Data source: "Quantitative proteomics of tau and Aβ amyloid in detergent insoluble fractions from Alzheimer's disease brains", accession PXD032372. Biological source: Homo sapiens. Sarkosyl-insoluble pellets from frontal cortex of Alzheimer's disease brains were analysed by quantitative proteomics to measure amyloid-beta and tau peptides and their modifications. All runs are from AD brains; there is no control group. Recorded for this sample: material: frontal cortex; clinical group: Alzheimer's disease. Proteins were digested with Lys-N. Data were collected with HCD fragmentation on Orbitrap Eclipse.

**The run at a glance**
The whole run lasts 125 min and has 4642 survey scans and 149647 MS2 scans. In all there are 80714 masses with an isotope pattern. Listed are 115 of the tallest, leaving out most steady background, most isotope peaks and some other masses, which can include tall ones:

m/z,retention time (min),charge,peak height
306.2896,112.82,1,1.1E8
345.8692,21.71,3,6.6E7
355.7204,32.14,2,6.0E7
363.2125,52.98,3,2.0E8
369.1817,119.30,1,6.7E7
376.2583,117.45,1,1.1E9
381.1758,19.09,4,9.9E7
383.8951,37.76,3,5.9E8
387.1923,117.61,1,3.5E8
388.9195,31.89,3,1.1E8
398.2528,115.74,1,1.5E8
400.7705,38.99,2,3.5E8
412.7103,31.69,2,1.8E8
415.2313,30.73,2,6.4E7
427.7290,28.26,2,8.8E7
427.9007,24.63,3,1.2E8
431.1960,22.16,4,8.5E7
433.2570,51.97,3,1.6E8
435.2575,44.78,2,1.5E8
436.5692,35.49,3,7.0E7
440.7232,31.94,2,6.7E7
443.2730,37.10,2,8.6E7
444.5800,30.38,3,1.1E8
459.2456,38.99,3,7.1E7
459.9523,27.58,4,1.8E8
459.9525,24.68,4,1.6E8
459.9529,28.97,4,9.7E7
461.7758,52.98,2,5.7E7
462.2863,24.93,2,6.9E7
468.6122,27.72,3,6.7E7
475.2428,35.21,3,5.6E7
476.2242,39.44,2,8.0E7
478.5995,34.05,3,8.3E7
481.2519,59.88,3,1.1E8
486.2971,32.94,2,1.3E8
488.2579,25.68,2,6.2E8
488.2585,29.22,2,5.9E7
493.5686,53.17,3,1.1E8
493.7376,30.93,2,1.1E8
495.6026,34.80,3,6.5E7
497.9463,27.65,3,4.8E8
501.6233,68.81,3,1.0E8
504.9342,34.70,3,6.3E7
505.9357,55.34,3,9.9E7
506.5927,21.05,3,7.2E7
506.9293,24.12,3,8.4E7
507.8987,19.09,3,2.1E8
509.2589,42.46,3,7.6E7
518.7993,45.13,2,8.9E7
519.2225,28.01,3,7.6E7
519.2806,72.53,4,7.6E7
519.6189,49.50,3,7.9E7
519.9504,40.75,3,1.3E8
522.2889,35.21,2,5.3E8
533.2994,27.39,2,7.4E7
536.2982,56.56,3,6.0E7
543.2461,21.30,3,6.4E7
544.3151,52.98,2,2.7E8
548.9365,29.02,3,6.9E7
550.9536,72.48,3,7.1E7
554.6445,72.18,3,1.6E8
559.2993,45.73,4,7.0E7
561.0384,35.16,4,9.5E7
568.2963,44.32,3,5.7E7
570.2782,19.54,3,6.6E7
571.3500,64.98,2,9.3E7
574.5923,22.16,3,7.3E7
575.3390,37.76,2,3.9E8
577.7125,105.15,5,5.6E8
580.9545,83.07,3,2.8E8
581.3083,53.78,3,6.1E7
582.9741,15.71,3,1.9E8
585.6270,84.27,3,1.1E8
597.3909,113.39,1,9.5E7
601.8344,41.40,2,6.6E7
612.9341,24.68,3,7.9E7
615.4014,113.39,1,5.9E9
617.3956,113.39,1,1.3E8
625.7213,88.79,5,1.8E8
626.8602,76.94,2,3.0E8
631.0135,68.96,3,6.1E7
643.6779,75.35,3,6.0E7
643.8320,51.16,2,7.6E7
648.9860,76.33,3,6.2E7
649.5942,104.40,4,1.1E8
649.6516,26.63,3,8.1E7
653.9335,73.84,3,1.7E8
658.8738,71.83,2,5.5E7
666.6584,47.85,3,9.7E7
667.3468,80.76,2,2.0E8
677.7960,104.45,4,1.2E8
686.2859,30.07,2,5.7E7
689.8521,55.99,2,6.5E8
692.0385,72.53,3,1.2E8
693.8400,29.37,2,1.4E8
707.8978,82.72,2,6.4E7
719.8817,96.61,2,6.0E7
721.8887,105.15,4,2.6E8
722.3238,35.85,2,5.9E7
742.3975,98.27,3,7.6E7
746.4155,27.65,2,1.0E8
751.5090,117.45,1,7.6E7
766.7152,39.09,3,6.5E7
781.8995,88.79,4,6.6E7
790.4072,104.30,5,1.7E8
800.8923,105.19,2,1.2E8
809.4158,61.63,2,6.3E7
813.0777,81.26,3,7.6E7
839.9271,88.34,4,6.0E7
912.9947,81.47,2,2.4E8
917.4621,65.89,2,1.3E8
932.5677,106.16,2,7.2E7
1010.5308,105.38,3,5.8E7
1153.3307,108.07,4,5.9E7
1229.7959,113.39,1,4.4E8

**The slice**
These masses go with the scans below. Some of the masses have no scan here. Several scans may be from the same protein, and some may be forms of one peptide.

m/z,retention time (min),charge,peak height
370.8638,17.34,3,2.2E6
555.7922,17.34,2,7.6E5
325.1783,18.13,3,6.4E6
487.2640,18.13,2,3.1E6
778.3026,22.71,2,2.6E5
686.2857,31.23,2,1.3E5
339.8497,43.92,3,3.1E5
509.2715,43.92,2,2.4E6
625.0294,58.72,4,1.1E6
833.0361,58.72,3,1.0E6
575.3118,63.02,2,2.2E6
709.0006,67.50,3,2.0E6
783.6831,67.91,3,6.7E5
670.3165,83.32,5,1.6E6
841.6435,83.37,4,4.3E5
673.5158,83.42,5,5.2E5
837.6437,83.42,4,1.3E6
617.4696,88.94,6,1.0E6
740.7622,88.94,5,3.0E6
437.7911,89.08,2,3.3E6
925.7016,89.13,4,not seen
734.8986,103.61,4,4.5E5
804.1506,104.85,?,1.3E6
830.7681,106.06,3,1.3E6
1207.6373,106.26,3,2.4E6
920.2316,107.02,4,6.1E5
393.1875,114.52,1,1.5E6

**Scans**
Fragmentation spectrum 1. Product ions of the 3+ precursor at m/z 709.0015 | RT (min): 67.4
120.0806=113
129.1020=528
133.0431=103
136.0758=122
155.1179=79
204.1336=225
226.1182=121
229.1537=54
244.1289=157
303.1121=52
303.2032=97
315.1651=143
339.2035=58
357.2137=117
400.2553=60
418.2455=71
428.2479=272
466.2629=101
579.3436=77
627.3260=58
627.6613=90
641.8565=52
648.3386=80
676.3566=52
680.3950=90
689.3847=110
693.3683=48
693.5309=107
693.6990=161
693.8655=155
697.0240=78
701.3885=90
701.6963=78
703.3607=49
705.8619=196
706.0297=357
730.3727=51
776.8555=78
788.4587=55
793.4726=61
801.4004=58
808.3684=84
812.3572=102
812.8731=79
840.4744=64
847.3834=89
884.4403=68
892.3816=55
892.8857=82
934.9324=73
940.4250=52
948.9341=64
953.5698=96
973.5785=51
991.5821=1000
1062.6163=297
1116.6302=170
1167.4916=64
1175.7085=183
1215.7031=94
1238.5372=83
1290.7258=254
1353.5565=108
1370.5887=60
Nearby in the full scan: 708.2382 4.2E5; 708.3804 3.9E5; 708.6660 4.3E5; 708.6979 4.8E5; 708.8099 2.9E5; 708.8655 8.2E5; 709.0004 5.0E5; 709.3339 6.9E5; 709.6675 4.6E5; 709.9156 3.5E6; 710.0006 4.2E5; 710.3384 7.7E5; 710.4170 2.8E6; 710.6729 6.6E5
Top candidate: KAAFTEC(cam)C(cam)QAADKAAC(cam)LLP, probable
Source protein: Albumin (ALB, P02768)
Peak annotations:
ion	m/z
imm(F)	120.0806
imm(C(cam))	133.0431
y_2+	229.1537
b_4+	418.2455
b_6+	648.3386
b_14++	776.8555
b_7+	808.3684
b_15++	812.3572
b_16++	892.3816
b_16++ isotope	892.8857
b_17-NH3++	940.4250
b_17++	948.9341
b_10+	1167.4916
b_11+	1238.5372
b_12+	1353.5565
Probable co-eluting peptide: KDIAPTLTLYVGK (2+, m/z 709.91): y_2+ 204.1336, b_2+ 244.1289, y_3+ 303.2032, b_3+ 357.2137, b_4+ 428.2479, y_4+ 466.2629, y_6+ 680.3950, b_9+ 953.5698, y_9+ 991.5821, y_10+ 1062.6163, b_10+ 1116.6302, y_11+ 1175.7085, b_11+ 1215.7031, y_12+ 1290.7258

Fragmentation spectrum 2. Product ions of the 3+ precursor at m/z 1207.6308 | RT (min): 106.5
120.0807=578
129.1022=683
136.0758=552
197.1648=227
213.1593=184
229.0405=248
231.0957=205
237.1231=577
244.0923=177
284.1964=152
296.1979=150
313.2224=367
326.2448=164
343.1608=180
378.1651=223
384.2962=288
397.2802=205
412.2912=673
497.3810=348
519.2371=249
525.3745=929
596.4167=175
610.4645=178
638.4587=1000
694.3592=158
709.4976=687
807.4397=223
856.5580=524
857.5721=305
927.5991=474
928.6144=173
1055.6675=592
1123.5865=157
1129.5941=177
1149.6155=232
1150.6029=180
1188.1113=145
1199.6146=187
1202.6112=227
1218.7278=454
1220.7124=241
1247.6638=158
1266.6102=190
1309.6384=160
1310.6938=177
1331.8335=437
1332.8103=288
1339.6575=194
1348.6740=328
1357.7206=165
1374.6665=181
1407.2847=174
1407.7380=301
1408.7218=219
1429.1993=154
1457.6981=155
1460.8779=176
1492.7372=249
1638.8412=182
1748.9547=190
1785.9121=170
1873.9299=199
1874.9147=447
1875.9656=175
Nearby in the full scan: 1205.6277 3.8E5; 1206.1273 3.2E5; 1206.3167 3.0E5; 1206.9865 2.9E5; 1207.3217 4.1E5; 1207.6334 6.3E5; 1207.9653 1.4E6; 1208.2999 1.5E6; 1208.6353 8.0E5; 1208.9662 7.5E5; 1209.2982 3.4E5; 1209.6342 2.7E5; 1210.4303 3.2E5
Top candidate: KALVLIAFAQYLQQC(cam)PFEDHVKLVNEVTEFA, probable
Source protein: Albumin (ALB, P02768)
Peak annotations:
ion	m/z
imm(F)	120.0807
imm(Y)	136.0758
internal-LV	213.1593
internal-TE	231.0957
y_2+	237.1231
internal-NE	244.0923
internal-ALV	284.1964
b_3-NH3+	296.1979
b_3+	313.2224
internal-LVL	326.2448
internal-VNE	343.1608
internal-TEF	378.1651
a_4+	384.2962
internal-ALVL	397.2802
b_4+	412.2912
a_5+	497.3810
b_5+	525.3745
a_6+	610.4645
b_6+	638.4587
b_7+	709.4976
b_8+	856.5580
b_9+	927.5991
b_10+	1055.6675
y_10+	1149.6155
b_11+	1218.7278
y_23-NH3++	1374.6665
y_16+	1873.9299

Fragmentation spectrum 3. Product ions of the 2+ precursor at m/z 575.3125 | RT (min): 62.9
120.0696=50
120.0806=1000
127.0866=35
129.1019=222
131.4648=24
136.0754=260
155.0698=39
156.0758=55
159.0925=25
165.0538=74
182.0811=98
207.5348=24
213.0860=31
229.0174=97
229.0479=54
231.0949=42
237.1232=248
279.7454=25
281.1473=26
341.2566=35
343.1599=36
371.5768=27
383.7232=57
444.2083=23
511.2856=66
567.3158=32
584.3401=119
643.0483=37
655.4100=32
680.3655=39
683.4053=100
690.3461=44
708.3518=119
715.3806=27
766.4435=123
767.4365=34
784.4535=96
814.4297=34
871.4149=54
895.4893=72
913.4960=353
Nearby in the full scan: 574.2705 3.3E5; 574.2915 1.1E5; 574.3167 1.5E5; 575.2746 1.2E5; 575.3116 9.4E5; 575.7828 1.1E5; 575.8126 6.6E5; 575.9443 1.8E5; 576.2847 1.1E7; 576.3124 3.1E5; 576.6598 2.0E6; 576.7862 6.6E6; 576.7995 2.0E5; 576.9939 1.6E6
Top candidate: KLVNEVTEFA, secure
Source protein: Albumin (ALB, P02768)
Peak annotations:
ion	m/z
imm(F)	120.0806
internal-TE-H2O	213.0860
internal-TE	231.0949
y_2+	237.1232
b_3+	341.2566
internal-VNE	343.1599
b_7-H2O++	383.7232
internal-NEVT	444.2083
b_5-NH3+	567.3158
b_5+	584.3401
a_6+	655.4100
b_6+	683.4053
b_7-H2O+	766.4435
b_7-NH3+	767.4365
b_7+	784.4535
b_8-H2O+	895.4893
b_8+	913.4960

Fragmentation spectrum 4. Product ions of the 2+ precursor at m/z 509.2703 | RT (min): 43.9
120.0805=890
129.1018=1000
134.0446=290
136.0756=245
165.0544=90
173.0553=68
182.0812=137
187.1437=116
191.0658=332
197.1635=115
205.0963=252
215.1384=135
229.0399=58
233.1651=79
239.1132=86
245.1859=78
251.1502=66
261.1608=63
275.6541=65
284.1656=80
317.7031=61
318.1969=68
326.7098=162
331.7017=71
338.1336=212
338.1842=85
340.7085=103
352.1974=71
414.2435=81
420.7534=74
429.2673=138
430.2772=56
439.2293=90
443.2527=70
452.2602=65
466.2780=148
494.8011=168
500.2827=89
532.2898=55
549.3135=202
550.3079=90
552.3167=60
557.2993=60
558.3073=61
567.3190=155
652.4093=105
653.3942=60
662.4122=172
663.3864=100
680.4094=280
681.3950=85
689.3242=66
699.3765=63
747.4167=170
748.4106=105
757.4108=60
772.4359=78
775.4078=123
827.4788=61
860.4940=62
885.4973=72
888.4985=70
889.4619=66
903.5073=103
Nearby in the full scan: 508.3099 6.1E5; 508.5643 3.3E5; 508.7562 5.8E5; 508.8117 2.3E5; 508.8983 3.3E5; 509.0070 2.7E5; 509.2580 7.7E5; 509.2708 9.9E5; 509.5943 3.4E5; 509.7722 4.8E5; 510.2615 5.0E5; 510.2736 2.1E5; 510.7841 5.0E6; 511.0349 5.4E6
Top candidate: KSLHTLFGD, secure
Source protein: Albumin (ALB, P02768)
Peak annotations:
ion	m/z
imm(F)	120.0805
y_1+	134.0446
y_2-H2O+	173.0553
y_2+	191.0658
b_5-NH3++	275.6541
b_5++	284.1656
b_6-H2O++	331.7017
y_3+	338.1336
internal-SLH	338.1842
b_6++	340.7085
internal-LHT	352.1974
b_7++	414.2435
internal-SLHT	439.2293
b_4+	466.2780
b_5-H2O+	549.3135
b_5+	567.3190
a_6+	652.4093
b_6-NH3+	663.3864
b_6+	680.4094
y_6+	689.3242
b_7+	827.4788

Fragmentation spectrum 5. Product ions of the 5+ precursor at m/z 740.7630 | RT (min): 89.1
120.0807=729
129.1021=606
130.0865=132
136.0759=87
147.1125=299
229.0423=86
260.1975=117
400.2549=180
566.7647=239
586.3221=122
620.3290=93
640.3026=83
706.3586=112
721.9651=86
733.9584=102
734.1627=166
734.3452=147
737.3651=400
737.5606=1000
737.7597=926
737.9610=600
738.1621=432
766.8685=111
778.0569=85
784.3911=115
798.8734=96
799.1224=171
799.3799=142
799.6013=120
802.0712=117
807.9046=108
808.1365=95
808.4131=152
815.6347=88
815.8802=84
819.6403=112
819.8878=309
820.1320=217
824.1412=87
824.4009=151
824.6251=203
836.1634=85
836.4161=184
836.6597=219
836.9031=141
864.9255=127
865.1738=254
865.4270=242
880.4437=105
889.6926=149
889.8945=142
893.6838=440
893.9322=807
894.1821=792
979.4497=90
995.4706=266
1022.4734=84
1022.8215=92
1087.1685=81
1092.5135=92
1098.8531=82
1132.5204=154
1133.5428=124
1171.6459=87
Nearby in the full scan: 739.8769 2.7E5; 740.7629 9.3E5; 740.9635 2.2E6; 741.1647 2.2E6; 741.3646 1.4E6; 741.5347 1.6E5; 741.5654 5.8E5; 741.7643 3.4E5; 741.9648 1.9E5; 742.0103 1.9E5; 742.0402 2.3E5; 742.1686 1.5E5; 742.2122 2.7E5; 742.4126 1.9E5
Top candidate: KDDNPNLPRLVRPEVDVMC(cam)TAFHDNEETFLK, uncertain
Source protein: Albumin (ALB, P02768), if the peptide is right
Peak annotations:
ion	m/z
imm(F)	120.0807
y_1-H2O+	129.1021
y_1-NH3+	130.0865
y_1+	147.1125
y_2+	260.1975
y_9++	566.7647
b_16+++	620.3290
y_10++	640.3026
p-NH3^5	737.3651
p-NH3^5 isotope	737.5606
p-NH3^5 2nd isotope	737.7597
p-NH3^5 3rd isotope	737.9610
y_7+	880.4437
y_8+	995.4706
y_9+	1132.5204

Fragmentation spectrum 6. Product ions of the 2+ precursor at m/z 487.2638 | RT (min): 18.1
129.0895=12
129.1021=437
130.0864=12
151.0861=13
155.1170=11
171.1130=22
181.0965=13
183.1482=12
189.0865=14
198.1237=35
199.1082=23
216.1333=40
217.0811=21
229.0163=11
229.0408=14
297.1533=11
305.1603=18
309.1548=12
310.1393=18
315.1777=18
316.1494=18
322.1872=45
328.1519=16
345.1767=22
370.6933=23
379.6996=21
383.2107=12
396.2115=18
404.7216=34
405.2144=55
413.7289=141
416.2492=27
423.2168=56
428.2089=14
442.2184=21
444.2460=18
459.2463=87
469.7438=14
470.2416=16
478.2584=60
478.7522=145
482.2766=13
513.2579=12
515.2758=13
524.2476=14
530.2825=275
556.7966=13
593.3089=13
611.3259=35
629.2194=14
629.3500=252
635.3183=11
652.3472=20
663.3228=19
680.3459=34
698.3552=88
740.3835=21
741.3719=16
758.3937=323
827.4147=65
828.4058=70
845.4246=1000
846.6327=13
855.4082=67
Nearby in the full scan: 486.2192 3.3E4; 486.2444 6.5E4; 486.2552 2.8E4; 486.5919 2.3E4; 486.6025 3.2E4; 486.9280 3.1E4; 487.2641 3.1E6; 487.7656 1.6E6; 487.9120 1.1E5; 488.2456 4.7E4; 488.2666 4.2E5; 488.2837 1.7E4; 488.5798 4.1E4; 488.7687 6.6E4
Top candidate: KSEVAHRF, secure
Source protein: Albumin (ALB, P02768)
Peak annotations:
ion	m/z
internal-VA	171.1130
internal-SE-CO	189.0865
b_2-H2O+	198.1237
b_2-NH3+	199.1082
b_2+	216.1333
internal-SE	217.0811
y_2-NH3+	305.1603
y_5++	315.1777
internal-SEV	316.1494
y_2+	322.1872
b_3-NH3+	328.1519
b_3+	345.1767
y_6-H2O++	370.6933
y_6++	379.6996
b_7-NH3++	396.2115
b_7++	404.7216
a_4+	416.2492
y_7++	423.2168
y_3-NH3+	442.2184
b_4+	444.2460
y_3+	459.2463
p-H2O++	478.2584
p-NH3++	478.7522
y_4-NH3+	513.2579
b_5+	515.2758
y_4+	530.2825
y_5+	629.3500
b_6-NH3+	635.3183
b_6+	652.3472
y_6-H2O+	740.3835
y_6-NH3+	741.3719
y_6+	758.3937
y_7-H2O+	827.4147
y_7-NH3+	828.4058
y_7+	845.4246

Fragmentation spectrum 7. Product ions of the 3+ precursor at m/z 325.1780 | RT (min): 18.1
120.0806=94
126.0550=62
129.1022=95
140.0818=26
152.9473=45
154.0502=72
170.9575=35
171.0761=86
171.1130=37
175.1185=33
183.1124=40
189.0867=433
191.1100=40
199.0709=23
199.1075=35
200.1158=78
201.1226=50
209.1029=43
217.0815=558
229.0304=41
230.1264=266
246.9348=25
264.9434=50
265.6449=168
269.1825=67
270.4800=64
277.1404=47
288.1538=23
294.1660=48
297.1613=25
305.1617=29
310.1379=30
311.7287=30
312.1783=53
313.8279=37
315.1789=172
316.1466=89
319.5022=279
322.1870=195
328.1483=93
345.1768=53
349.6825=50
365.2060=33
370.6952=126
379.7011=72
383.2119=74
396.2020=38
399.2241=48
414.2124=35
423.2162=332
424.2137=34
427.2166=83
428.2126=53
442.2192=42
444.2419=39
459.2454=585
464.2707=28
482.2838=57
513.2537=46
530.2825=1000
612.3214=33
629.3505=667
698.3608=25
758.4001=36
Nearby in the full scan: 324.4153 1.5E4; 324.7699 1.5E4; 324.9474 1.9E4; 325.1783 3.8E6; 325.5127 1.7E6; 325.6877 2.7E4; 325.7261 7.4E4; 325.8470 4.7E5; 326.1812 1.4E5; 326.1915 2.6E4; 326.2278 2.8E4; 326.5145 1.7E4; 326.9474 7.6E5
The same neutral mass as scan 6, in a different charge state and at about the same time. The peaks in common include scan 6's y_2+, y_3+, y_4+, y_5+, y_5++, y_6+, y_6++ and y_7++.
Top candidate: KSEVAHRF, secure
Source protein: Albumin (ALB, P02768)
Peak annotations:
ion	m/z
imm(F)	120.0806
internal-VA	171.1130
internal-SE-CO	189.0867
internal-SE-H2O	199.0709
b_2-NH3+	199.1075
internal-AH	209.1029
internal-SE	217.0815
y_3++	230.1264
y_4++	265.6449
internal-HR	294.1660
y_2-NH3+	305.1617
y_5++	315.1789
p-NH3+++	319.5022
y_2+	322.1870
b_3-NH3+	328.1483
b_3+	345.1768
internal-AHR	365.2060
y_6-H2O++	370.6952
y_6++	379.7011
y_7-H2O++	414.2124
y_7++	423.2162
b_4-NH3+	427.2166
y_3-NH3+	442.2192
b_4+	444.2419
y_3+	459.2454
internal-VAHR	464.2707
y_4-NH3+	513.2537
y_4+	530.2825
y_5-NH3+	612.3214
y_5+	629.3505
y_6+	758.4001

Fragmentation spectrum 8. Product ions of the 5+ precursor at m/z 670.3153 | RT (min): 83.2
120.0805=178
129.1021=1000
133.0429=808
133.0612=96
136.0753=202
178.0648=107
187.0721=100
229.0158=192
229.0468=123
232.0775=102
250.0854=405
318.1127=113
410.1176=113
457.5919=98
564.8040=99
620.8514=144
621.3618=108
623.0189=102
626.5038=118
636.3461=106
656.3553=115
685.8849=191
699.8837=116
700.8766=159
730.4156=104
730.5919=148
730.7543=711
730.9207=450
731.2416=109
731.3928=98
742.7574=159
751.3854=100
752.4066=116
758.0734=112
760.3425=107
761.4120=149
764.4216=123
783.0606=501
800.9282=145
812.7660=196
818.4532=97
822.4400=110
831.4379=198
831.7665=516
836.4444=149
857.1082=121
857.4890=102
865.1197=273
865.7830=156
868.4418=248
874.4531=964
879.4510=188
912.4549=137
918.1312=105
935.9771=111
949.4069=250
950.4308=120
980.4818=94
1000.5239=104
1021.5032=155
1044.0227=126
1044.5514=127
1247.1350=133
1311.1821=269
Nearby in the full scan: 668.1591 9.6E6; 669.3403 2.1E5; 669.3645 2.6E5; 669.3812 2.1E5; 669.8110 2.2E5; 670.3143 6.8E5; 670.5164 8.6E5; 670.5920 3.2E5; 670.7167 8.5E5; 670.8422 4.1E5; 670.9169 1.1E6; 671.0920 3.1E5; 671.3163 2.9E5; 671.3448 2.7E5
Top candidate: KSLHTLFGDKLC(cam)TVATLRETYGEMADC(cam)C(cam)A, probable
Source protein: Albumin (ALB, P02768)
Peak annotations:
ion	m/z
imm(F)	120.0805
imm(C(cam))	133.0429
imm(Y)	136.0753
y_2+	250.0854
internal-GEM	318.1127
y_3+	410.1176
b_11++	620.8514
b_12++	700.8766
b_13++	751.3854
b_20+++	758.0734
b_14++	800.9282
b_22+++	831.4379
b_22+++ isotope	831.7665
b_15++	836.4444
b_23+++	874.4531
b_24+++	918.1312
b_23++	1311.1821

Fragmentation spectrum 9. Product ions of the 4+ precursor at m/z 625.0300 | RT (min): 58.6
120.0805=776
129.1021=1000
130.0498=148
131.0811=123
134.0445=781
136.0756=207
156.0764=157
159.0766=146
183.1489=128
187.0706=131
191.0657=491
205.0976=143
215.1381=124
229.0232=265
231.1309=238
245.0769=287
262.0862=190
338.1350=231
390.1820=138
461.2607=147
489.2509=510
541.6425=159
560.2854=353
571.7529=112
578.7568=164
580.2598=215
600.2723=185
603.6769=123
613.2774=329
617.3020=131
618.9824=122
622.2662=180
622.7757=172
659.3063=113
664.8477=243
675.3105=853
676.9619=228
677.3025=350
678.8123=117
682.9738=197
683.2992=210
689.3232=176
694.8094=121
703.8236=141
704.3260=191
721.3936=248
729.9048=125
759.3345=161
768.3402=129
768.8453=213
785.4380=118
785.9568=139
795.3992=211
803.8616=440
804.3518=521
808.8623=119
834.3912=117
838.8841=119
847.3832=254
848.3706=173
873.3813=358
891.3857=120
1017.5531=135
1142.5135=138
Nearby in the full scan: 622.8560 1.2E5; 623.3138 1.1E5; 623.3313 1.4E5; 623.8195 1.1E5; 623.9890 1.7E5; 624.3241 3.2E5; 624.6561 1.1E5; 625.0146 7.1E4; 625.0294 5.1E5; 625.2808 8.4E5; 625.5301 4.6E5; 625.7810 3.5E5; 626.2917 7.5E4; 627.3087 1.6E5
Against scan 4, this peptide measures about 1479.56 Da heavier. Recurring here: scan 4's y_1+, y_2+, y_3+ and y_6+.
Top candidate: KTC(cam)VADESAENC(cam)DKSLHTLFGD, secure
Source protein: Albumin (ALB, P02768)
Peak annotations:
ion	m/z
imm(F)	120.0805
internal-SA-CO	131.0811
y_1+	134.0445
internal-SA	159.0766
internal-AD	187.0706
y_2+	191.0657
internal-FG	205.0976
internal-TL	215.1381
internal-DE	245.0769
internal-TC(cam)	262.0862
y_3+	338.1350
b_3+	390.1820
b_4+	489.2509
b_5+	560.2854
b_6+	675.3105
b_18+++	682.9738
y_6+	689.3232
y_12-H2O++	694.8094
y_12++	703.8236
y_12++ isotope	704.3260
y_13-H2O++	759.3345
y_13++	768.3402
y_13++ isotope	768.8453
y_14++	803.8616
b_7+	804.3518
y_15++	847.3832
b_8-H2O+	873.3813
b_8+	891.3857
y_9+	1017.5531

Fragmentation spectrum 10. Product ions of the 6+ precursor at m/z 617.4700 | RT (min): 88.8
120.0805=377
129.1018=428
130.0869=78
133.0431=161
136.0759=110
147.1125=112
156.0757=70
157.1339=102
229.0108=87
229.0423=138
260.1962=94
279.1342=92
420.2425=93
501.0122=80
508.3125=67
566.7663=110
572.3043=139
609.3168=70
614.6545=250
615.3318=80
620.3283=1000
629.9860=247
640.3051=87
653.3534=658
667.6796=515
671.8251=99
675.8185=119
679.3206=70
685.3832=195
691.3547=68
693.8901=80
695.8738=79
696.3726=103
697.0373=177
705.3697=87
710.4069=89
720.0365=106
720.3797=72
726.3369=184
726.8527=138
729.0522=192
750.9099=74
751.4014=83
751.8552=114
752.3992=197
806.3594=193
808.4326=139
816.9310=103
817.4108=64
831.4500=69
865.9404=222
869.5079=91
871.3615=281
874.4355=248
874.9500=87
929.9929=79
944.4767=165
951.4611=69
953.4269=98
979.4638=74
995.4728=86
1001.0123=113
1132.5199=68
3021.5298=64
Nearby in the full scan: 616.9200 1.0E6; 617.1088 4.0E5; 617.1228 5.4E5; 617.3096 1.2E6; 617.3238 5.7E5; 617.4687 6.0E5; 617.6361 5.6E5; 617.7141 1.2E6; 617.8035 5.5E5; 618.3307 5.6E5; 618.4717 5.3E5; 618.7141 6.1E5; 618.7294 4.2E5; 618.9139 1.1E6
Top candidate: KDDNPNLPRLVRPEVDVMC(cam)TAFHDNEETFLK, probable
Source protein: Albumin (ALB, P02768)
Peak annotations:
ion	m/z
imm(F)	120.0805
y_1-H2O+	129.1018
y_1-NH3+	130.0869
imm(C(cam))	133.0431
y_1+	147.1125
y_2+	260.1962
y_4+	508.3125
y_9++	566.7663
b_16+++	620.3283
y_10++	640.3051
b_17+++	653.3534
y_11++	675.8185
b_18+++	697.0373
y_12++	726.3369
y_13++	806.3594
b_16++	929.9929
y_8+	995.4728
y_9+	1132.5199

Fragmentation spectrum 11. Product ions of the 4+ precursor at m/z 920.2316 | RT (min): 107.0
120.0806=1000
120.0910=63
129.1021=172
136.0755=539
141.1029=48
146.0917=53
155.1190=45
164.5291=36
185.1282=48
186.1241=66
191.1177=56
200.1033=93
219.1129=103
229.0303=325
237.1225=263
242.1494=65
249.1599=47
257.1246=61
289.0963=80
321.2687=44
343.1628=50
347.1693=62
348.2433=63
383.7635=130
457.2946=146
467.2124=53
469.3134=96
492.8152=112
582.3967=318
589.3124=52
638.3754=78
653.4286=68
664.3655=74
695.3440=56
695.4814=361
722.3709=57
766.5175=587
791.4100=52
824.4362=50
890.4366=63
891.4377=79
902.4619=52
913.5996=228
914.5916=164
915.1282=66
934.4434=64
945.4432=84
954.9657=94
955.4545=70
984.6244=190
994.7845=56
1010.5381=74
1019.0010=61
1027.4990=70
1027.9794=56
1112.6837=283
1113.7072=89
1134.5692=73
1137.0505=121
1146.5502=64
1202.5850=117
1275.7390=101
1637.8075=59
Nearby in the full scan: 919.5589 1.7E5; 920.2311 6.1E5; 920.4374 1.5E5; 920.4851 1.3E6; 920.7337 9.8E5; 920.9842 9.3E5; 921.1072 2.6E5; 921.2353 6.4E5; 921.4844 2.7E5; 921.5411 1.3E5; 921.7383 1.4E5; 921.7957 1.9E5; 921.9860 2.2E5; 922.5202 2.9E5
Top candidate: (cam)-KALVLIAFAQYLQQC(cam)PFEDHVKLVNEVTEFA, outside chance
Source protein: Albumin (ALB, P02768), if the peptide is right
Peak annotations:
ion	m/z
b_2-H2O++	120.0806
imm(Y)	136.0755
internal-AL	185.1282
b_1+	186.1241
internal-AQ	200.1033
y_2-H2O+	219.1129
y_2+	237.1225
internal-LQ	242.1494
internal-QQ	257.1246
internal-QC(cam)	289.0963
internal-VNE	343.1628
internal-FAQ	347.1693
b_6++	348.2433
b_7++	383.7635
b_8++	457.2946
y_4+	467.2124
b_4+	469.3134
b_9++	492.8152
b_5+	582.3967
b_11++	638.3754
b_6+	695.4814
b_7+	766.5175
b_9+	984.6244
b_10+	1112.6837
b_11+	1275.7390

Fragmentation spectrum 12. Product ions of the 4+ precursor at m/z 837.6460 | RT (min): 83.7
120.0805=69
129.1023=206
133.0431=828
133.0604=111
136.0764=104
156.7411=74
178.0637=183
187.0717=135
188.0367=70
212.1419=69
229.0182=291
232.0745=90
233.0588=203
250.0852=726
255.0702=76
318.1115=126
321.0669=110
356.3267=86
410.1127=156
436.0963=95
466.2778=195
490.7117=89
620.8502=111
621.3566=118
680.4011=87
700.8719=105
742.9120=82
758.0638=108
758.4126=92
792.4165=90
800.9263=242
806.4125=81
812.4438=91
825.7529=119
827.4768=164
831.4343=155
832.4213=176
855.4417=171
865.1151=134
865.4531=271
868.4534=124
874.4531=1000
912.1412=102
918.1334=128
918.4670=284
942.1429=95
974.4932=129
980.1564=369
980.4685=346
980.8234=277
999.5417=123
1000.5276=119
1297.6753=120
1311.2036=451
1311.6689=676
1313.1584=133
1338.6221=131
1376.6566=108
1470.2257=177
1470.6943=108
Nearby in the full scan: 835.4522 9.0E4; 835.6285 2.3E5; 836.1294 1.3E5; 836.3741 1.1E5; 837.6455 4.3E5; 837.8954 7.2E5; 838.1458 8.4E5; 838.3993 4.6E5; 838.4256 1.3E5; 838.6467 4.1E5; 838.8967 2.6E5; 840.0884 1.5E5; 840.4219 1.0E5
Same neutral mass as scan 8, in a different charge state and at about the same time. The peaks in common include scan 8's b_12++, b_14++, b_20+++, b_22+++, b_23+++, b_24+++, y_2+ and y_3+.
Top candidate: KSLHTLFGDKLC(cam)TVATLRETYGEMADC(cam)C(cam)A, secure
Source protein: Albumin (ALB, P02768)
Peak annotations:
ion	m/z
imm(F)	120.0805
imm(C(cam))	133.0431
imm(Y)	136.0764
y_2-H2O+	232.0745
y_2+	250.0852
internal-GEM	318.1115
y_3+	410.1127
internal-DC(cam)C(cam)	436.0963
b_4+	466.2778
b_11++	620.8502
b_11++ isotope	621.3566
b_6+	680.4011
b_12++	700.8719
b_20+++	758.0638
b_14-NH3++	792.4165
b_14++	800.9263
b_21+++	812.4438
b_7+	827.4768
b_22+++	831.4343
b_23+++	874.4531
b_24+++	918.1334
b_24+++ isotope	918.4670
b_26+++	980.1564
b_9+	999.5417

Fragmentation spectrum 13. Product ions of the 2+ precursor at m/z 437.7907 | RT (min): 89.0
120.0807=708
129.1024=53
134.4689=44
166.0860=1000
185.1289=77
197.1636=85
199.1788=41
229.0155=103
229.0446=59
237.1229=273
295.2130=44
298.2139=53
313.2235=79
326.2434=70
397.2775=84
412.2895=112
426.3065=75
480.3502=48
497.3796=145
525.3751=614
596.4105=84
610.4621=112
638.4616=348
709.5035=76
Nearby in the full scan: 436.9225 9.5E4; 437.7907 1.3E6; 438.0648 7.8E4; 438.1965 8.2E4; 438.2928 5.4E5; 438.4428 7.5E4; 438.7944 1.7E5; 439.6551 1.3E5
Relative to scan 2, the neutral mass is about 2746.30 Da lighter. Shared peaks include that scan's b_3+, b_4+, b_5+, b_6+ and b_7+.
Top candidate: KALVLIAF, secure
Source protein: Albumin (ALB, P02768)
Peak annotations:
ion	m/z
imm(F)	120.0807
y_1+	166.0860
internal-AL	185.1289
y_2+	237.1229
b_3-H2O+	295.2130
internal-LIA	298.2139
b_3+	313.2235
internal-LVL	326.2434
internal-ALVL	397.2775
b_4+	412.2895
a_5+	497.3796
b_5+	525.3751
a_6+	610.4621
b_6+	638.4616
b_7+	709.5035

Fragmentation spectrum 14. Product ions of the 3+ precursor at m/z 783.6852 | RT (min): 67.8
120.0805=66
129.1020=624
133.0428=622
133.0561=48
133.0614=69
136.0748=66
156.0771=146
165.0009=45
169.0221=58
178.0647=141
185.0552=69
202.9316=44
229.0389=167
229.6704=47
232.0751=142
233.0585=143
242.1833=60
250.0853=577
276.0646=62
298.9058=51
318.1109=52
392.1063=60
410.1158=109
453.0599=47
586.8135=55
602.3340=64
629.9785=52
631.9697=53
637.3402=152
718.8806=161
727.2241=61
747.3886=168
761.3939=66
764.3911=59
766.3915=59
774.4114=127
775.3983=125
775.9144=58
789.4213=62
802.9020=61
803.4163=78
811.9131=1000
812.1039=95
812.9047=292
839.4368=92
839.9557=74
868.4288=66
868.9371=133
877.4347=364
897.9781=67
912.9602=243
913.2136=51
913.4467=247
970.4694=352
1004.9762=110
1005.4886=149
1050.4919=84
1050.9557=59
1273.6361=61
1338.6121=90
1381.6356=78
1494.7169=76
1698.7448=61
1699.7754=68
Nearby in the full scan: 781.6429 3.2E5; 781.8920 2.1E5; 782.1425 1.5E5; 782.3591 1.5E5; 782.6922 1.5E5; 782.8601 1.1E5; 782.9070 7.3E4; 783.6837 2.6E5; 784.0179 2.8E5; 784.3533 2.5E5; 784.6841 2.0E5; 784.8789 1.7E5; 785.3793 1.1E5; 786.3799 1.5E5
Compared with scan 8, the neutral mass is about 998.51 Da lighter. Shared peaks include scan 8's y_2+ and y_3+. Moved by the same mass, divided by the ion's charge: that scan's b_23++ to 811.9131 (b_14++ here).
Top candidate: KLC(cam)TVATLRETYGEMADC(cam)C(cam)A, secure
Source protein: Albumin (ALB, P02768)
Peak annotations:
ion	m/z
imm(C(cam))	133.0428
imm(Y)	136.0748
y_2-H2O+	232.0751
b_2+	242.1833
y_2+	250.0853
internal-DC(cam)	276.0646
internal-GEM	318.1109
y_3-H2O+	392.1063
y_3+	410.1158
b_5+	602.3340
b_11++	637.3402
b_12++	718.8806
y_6+	727.2241
b_13++	747.3886
b_7+	774.4114
b_14-H2O++	802.9020
b_14-NH3++	803.4163
b_14++	811.9131
b_15-H2O++	868.4288
b_15-NH3++	868.9371
b_15++	877.4347
b_16++	912.9602
b_17++	970.4694
b_18++	1050.4919

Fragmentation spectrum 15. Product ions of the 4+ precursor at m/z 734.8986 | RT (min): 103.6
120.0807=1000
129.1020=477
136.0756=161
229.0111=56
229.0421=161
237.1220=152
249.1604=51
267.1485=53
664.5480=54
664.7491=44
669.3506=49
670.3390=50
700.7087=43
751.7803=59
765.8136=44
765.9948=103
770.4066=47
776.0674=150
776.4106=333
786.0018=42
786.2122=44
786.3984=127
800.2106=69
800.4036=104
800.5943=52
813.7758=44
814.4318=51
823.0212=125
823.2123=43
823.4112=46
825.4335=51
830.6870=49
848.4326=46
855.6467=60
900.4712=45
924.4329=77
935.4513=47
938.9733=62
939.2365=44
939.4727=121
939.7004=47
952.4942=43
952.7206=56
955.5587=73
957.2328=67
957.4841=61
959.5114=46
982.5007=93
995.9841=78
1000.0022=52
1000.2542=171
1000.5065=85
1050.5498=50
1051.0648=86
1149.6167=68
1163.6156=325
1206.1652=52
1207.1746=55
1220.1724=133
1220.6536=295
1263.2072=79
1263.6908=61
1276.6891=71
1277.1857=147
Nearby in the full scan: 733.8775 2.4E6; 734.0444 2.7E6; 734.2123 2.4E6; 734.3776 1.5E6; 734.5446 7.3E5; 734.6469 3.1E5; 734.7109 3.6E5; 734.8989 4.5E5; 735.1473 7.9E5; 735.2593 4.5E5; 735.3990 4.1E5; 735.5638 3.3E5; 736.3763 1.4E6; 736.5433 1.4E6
Top candidate: KKYLYEIARRHPYFYAPELLFFA picked at isotope +1, probable
Source protein: Albumin (ALB, P02768)
Peak annotations:
ion	m/z
imm(F)	120.0807
b_2++	129.1020
imm(Y)	136.0756
y_2+	237.1220
b_16+++	700.7087
b_18+++	776.0674
b_19+++	813.7758
b_21+++	900.4712
b_16++	1050.5498
b_18++	1163.6156
b_19++	1220.1724
b_20++	1276.6891
b_20++ isotope	1277.1857

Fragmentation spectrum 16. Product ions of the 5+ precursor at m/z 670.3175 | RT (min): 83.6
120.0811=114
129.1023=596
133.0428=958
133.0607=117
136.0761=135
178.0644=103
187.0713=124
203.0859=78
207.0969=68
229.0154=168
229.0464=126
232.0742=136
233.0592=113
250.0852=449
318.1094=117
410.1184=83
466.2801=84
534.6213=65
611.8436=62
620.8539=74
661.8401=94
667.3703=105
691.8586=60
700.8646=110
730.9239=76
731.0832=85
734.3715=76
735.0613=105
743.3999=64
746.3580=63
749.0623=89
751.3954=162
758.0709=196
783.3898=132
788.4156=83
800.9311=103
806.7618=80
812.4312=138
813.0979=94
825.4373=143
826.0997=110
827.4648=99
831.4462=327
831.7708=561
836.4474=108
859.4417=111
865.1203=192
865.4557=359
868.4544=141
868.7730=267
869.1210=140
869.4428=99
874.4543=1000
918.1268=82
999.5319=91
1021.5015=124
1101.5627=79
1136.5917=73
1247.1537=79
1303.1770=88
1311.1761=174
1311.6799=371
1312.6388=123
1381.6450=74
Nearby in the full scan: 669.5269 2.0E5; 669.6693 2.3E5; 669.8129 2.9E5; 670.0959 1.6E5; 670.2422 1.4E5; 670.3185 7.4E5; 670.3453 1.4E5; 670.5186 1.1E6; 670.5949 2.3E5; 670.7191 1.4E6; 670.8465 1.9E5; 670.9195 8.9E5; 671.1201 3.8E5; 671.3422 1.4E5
Same neutral mass as scan 12, at another charge and at about the same time. The peaks in common include scan 12's b_14++, b_20+++, b_21+++, b_22+++, b_23+++, b_24+++, y_2+ and y_3+.
Top candidate: KSLHTLFGDKLC(cam)TVATLRETYGEMADC(cam)C(cam)A, secure
Source protein: Albumin (ALB, P02768)
Peak annotations:
ion	m/z
imm(F)	120.0811
imm(C(cam))	133.0428
imm(Y)	136.0761
y_2-H2O+	232.0742
y_2+	250.0852
internal-GEM	318.1094
y_3+	410.1184
b_4+	466.2801
b_11-H2O++	611.8436
b_11++	620.8539
b_12-H2O++	691.8586
b_12++	700.8646
b_13++	751.3954
b_20+++	758.0709
b_14++	800.9311
b_21+++	812.4312
b_7+	827.4648
b_22+++	831.4462
b_15++	836.4474
b_23+++	874.4543
b_24+++	918.1268
b_9+	999.5319
b_20++	1136.5917
b_23++	1311.1761
b_23++ isotope	1311.6799

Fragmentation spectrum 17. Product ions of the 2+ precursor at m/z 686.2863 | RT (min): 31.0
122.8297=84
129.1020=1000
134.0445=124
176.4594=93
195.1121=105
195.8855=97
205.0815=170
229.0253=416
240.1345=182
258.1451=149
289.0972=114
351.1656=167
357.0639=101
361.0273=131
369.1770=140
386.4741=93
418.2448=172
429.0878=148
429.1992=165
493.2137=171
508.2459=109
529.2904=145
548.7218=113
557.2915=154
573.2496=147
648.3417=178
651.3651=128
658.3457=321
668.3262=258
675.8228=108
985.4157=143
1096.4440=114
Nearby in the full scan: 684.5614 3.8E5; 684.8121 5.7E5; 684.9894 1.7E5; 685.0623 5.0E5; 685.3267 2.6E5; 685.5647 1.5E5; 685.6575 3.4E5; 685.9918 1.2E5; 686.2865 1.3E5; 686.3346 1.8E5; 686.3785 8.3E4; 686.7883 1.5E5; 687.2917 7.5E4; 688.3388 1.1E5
Top candidate: KAAFTEC(cam)C(cam)QAAD, probable
Source protein: Albumin (ALB, P02768)
Peak annotations:
ion	m/z
y_1+	134.0445
y_2+	205.0815
b_4+	418.2448
b_9++	548.7218
b_6+	648.3417
b_9+	1096.4440

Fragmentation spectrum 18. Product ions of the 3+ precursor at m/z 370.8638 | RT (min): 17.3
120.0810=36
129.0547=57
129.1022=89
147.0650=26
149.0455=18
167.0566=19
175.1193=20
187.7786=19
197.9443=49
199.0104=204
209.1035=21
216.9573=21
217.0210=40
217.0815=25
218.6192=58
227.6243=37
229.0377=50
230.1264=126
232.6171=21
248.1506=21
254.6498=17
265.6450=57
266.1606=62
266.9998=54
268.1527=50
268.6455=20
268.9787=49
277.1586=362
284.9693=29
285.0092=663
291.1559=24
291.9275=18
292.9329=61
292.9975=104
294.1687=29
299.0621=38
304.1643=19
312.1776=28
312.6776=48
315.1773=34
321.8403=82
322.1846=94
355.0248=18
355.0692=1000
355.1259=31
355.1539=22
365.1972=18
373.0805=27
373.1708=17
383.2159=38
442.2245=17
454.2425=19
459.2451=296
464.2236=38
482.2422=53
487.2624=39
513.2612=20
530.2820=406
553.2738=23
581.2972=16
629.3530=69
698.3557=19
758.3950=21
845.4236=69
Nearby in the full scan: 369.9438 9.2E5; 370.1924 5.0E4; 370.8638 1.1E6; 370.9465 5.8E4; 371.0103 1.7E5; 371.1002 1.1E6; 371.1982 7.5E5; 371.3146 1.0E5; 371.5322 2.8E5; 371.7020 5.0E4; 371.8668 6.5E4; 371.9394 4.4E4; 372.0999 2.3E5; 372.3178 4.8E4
Against scan 6, the neutral mass is about 137.06 Da heavier. Shared peaks include scan 6's y_2+, y_3+, y_4+, y_5+, y_5++, y_6+ and y_7+. Shifted by that mass: that scan's b_3+ to 482.2422 (b_4+ here), b_4+ to 581.2972 (b_5+ here).
Top candidate: HKSEVAHRF, secure
Source protein: Albumin (ALB, P02768)
Peak annotations:
ion	m/z
imm(F)	120.0810
y_3++	230.1264
b_4-H2O++	232.6171
b_2-H2O+	248.1506
y_4++	265.6450
b_2+	266.1606
b_5++	291.1559
y_5++	315.1773
y_2+	322.1846
y_3-NH3+	442.2245
a_4+	454.2425
y_3+	459.2451
b_4-H2O+	464.2236
b_4+	482.2422
y_8++	487.2624
y_4-NH3+	513.2612
y_4+	530.2820
b_5+	581.2972
y_5+	629.3530
y_6+	758.3950
y_7+	845.4236

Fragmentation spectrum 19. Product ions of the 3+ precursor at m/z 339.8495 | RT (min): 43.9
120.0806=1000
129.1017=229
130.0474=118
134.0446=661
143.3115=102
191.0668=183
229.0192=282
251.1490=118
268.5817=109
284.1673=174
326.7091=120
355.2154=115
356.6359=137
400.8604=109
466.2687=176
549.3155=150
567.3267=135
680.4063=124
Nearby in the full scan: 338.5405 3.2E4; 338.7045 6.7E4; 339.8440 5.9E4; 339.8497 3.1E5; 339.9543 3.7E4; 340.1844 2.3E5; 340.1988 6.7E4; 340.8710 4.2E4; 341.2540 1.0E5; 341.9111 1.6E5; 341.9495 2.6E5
The same neutral mass as scan 4, in a different charge state and at about the same time. The peaks in common include scan 4's b_4+, b_5+, b_5++, b_6+, y_1+ and y_2+.
Top candidate: KSLHTLFGD, secure
Source protein: Albumin (ALB, P02768)
Peak annotations:
ion	m/z
imm(F)	120.0806
y_1+	134.0446
y_2+	191.0668
internal-LH	251.1490
b_5++	284.1673
b_4+	466.2687
b_5-H2O+	549.3155
b_5+	567.3267
b_6+	680.4063

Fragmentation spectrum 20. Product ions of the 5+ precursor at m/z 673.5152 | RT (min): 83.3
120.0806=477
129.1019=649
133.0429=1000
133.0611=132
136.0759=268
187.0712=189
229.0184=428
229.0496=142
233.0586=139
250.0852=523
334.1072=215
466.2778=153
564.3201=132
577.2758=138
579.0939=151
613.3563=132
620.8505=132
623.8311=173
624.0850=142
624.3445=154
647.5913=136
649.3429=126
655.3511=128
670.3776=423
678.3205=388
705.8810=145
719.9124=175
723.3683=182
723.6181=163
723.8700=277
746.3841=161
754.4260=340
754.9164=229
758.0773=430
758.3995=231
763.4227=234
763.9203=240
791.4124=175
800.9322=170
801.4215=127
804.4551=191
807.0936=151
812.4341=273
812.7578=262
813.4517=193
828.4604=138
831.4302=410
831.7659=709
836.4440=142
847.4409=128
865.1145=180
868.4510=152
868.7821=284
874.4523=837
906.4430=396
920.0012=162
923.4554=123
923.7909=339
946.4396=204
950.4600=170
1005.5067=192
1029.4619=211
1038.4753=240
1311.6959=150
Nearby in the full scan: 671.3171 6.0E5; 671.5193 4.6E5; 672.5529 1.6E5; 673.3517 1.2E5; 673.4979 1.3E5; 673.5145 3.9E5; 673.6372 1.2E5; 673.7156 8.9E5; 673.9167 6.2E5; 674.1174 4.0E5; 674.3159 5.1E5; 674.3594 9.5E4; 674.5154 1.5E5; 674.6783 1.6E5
Relative to scan 12, the neutral mass is about 15.98 Da heavier. Recurring here: that scan's b_4+, b_11++, b_14++, b_20+++, b_21+++, b_22+++, b_23+++ and y_2+. Moved by the same mass, divided by the ion's charge: that scan's b_24+++ to 923.4554.
Top candidate: KSLHTLFGDKLC(cam)TVATLRETYGEM(ox)ADC(cam)C(cam)A, probable
Source protein: Albumin (ALB, P02768)
Peak annotations:
ion	m/z
imm(F)	120.0806
imm(C(cam))	133.0429
imm(Y)	136.0759
y_2+	250.0852
internal-GEM(ox)	334.1072
b_4+	466.2778
b_10++	564.3201
b_11++	620.8505
b_20+++	758.0773
b_14++	800.9322
b_21+++	812.4341
b_22+++	831.4302
b_22+++ isotope	831.7659
b_15++	836.4440
b_23+++	874.4523
b_24+++	923.4554
b_24+++ isotope	923.7909

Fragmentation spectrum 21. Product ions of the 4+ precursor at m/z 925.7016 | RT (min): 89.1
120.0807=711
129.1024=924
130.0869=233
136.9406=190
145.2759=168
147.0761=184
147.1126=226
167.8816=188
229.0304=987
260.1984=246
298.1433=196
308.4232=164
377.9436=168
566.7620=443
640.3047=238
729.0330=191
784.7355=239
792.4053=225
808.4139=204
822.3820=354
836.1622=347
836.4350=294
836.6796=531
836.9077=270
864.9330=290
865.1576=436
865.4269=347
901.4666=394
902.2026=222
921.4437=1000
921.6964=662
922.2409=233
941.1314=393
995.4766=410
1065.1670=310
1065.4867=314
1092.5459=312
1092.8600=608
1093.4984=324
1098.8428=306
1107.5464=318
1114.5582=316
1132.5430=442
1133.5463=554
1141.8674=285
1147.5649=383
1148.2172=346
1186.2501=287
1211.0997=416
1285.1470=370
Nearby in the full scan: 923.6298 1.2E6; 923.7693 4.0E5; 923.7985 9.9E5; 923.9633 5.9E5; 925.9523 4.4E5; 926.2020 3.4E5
The same neutral mass as scan 10, at another charge and at about the same time. Recurring here: scan 10's y_1+, y_2+, y_8+, y_9+, y_9++ and y_10++.
Top candidate: KDDNPNLPRLVRPEVDVMC(cam)TAFHDNEETFLK, uncertain
Source protein: Albumin (ALB, P02768), if the peptide is right
Peak annotations:
ion	m/z
imm(F)	120.0807
y_1-H2O+	129.1024
y_1-NH3+	130.0869
y_1+	147.1126
y_2+	260.1984
y_9++	566.7620
y_10++	640.3047
y_29++++	864.9330
p-NH3++++	921.4437
p-NH3++++ isotope	921.6964
y_8+	995.4766
y_28+++	1114.5582
y_9+	1132.5430
y_9+ isotope	1133.5463
b_29+++	1147.5649
b_21++	1211.0997

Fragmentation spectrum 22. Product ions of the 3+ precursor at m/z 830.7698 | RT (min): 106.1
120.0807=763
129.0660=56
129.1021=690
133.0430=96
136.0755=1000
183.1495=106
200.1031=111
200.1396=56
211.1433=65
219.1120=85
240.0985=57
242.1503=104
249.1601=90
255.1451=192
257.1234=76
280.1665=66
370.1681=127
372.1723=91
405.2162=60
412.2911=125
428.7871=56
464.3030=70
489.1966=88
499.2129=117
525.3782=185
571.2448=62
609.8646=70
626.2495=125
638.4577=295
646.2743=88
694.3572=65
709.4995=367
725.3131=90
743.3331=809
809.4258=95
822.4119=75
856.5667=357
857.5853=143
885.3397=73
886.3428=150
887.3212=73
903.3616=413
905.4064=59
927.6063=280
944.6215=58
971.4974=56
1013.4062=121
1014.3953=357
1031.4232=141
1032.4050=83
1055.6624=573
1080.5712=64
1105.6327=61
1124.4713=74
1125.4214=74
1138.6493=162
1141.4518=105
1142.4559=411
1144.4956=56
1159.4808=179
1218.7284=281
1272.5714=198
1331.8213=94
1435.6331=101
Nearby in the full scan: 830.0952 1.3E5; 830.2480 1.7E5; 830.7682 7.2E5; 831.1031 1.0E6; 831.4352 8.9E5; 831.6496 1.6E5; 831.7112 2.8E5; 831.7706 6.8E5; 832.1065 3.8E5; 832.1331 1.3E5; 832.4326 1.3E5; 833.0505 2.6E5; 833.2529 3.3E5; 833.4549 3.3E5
Compared with scan 2, this peptide measures about 1130.58 Da lighter. Shared peaks include that scan's b_4+, b_5+, b_6+, b_7+, b_8+, b_9+, b_10+ and b_11+. Moved by the same mass: scan 2's y_16+ to 743.3331 (y_6+ here).
Top candidate: KALVLIAFAQYLQQC(cam)PFEDHV, secure
Source protein: Albumin (ALB, P02768)
Peak annotations:
ion	m/z
imm(F)	120.0807
imm(C(cam))	133.0430
imm(Y)	136.0755
internal-AQ	200.1031
b_2+	200.1396
internal-AF	219.1120
internal-LQ	242.1503
y_2+	255.1451
internal-QQ	257.1234
y_3+	370.1681
y_6++	372.1723
internal-QYL	405.2162
b_4+	412.2911
b_8++	428.7871
b_9++	464.3030
internal-PFED	489.1966
y_4+	499.2129
b_5+	525.3782
y_9-H2O++	571.2448
b_11++	609.8646
b_6+	638.4577
y_5+	646.2743
b_7+	709.4995
y_6-H2O+	725.3131
y_6+	743.3331
b_8+	856.5667
y_7+	903.3616
b_9+	927.6063
y_8-H2O+	1013.4062
y_8-NH3+	1014.3953
y_8+	1031.4232
b_10+	1055.6624
y_9-NH3+	1142.4559
y_9+	1159.4808
b_11+	1218.7284
y_10+	1272.5714
b_12+	1331.8213
y_11+	1435.6331

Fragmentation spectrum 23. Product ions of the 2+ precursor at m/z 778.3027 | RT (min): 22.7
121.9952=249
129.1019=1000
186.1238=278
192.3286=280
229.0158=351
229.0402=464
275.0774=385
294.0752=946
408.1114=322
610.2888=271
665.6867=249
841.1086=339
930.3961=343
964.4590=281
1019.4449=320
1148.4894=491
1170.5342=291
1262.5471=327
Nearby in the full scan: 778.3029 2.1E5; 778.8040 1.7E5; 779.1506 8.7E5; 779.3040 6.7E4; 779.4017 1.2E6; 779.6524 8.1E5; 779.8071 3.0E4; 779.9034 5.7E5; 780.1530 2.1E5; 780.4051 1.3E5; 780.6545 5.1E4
Top candidate: KTC(cam)VAD(cam)ESAENC(cam)D, outside chance / KTC(cam)VADE(cam)SAENC(cam)D, outside chance / K(cam)TC(cam)VADESAENC(cam)D, outside chance
These differ only in where the modification sits.
Source protein: Albumin (ALB, P02768), if the peptide is right
Peak annotations under the best match:
ion	m/z
y_2+	294.0752
b_8-H2O+	930.3961
b_9+	1019.4449
b_10+	1148.4894

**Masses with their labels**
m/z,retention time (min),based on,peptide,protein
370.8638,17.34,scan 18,HKSEVAHRF,ALB
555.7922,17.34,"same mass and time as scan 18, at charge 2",HKSEVAHRF,ALB
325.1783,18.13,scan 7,KSEVAHRF,ALB
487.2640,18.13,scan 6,KSEVAHRF,ALB
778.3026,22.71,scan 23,KTC(cam)VAD(cam)ESAENC(cam)D (only a guess),"ALB, if the peptide is right"
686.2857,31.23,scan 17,KAAFTEC(cam)C(cam)QAAD,ALB
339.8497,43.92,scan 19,KSLHTLFGD,ALB
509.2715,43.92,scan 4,KSLHTLFGD,ALB
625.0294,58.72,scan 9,KTC(cam)VADESAENC(cam)DKSLHTLFGD,ALB
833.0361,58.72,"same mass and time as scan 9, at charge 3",KTC(cam)VADESAENC(cam)DKSLHTLFGD,ALB
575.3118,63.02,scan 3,KLVNEVTEFA,ALB
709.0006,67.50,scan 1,KAAFTEC(cam)C(cam)QAADKAAC(cam)LLP,ALB
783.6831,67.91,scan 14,KLC(cam)TVATLRETYGEMADC(cam)C(cam)A,ALB
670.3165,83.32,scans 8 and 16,KSLHTLFGDKLC(cam)TVATLRETYGEMADC(cam)C(cam)A,ALB
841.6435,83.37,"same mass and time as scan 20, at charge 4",KSLHTLFGDKLC(cam)TVATLRETYGEM(ox)ADC(cam)C(cam)A,ALB
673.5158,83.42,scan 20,KSLHTLFGDKLC(cam)TVATLRETYGEM(ox)ADC(cam)C(cam)A,ALB
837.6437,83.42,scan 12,KSLHTLFGDKLC(cam)TVATLRETYGEMADC(cam)C(cam)A,ALB
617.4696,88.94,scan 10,KDDNPNLPRLVRPEVDVMC(cam)TAFHDNEETFLK,ALB
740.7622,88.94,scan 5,KDDNPNLPRLVRPEVDVMC(cam)TAFHDNEETFLK (uncertain),"ALB, if the peptide is right"
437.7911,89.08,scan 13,KALVLIAF,ALB
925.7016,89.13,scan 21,KDDNPNLPRLVRPEVDVMC(cam)TAFHDNEETFLK (uncertain),"ALB, if the peptide is right"
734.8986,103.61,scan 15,KKYLYEIARRHPYFYAPELLFFA picked at isotope +1,ALB
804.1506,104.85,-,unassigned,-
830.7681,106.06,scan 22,KALVLIAFAQYLQQC(cam)PFEDHV,ALB
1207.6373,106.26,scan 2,KALVLIAFAQYLQQC(cam)PFEDHVKLVNEVTEFA,ALB
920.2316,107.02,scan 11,(cam)-KALVLIAFAQYLQQC(cam)PFEDHVKLVNEVTEFA (only a guess),"ALB, if the peptide is right"
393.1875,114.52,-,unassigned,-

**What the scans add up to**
- Scans 1, 2, 3, 4, 6, 7, 8, 9, 10, 12, 13, 14, 15, 16, 17, 18, 19, 20 and 22: 14 peptides of Albumin (ALB, P02768). These scans cover residues 27-35, 44-116, 130-182 and 186-204 of its 609 residues. Scans 5, 11, 21 and 23 may belong here too.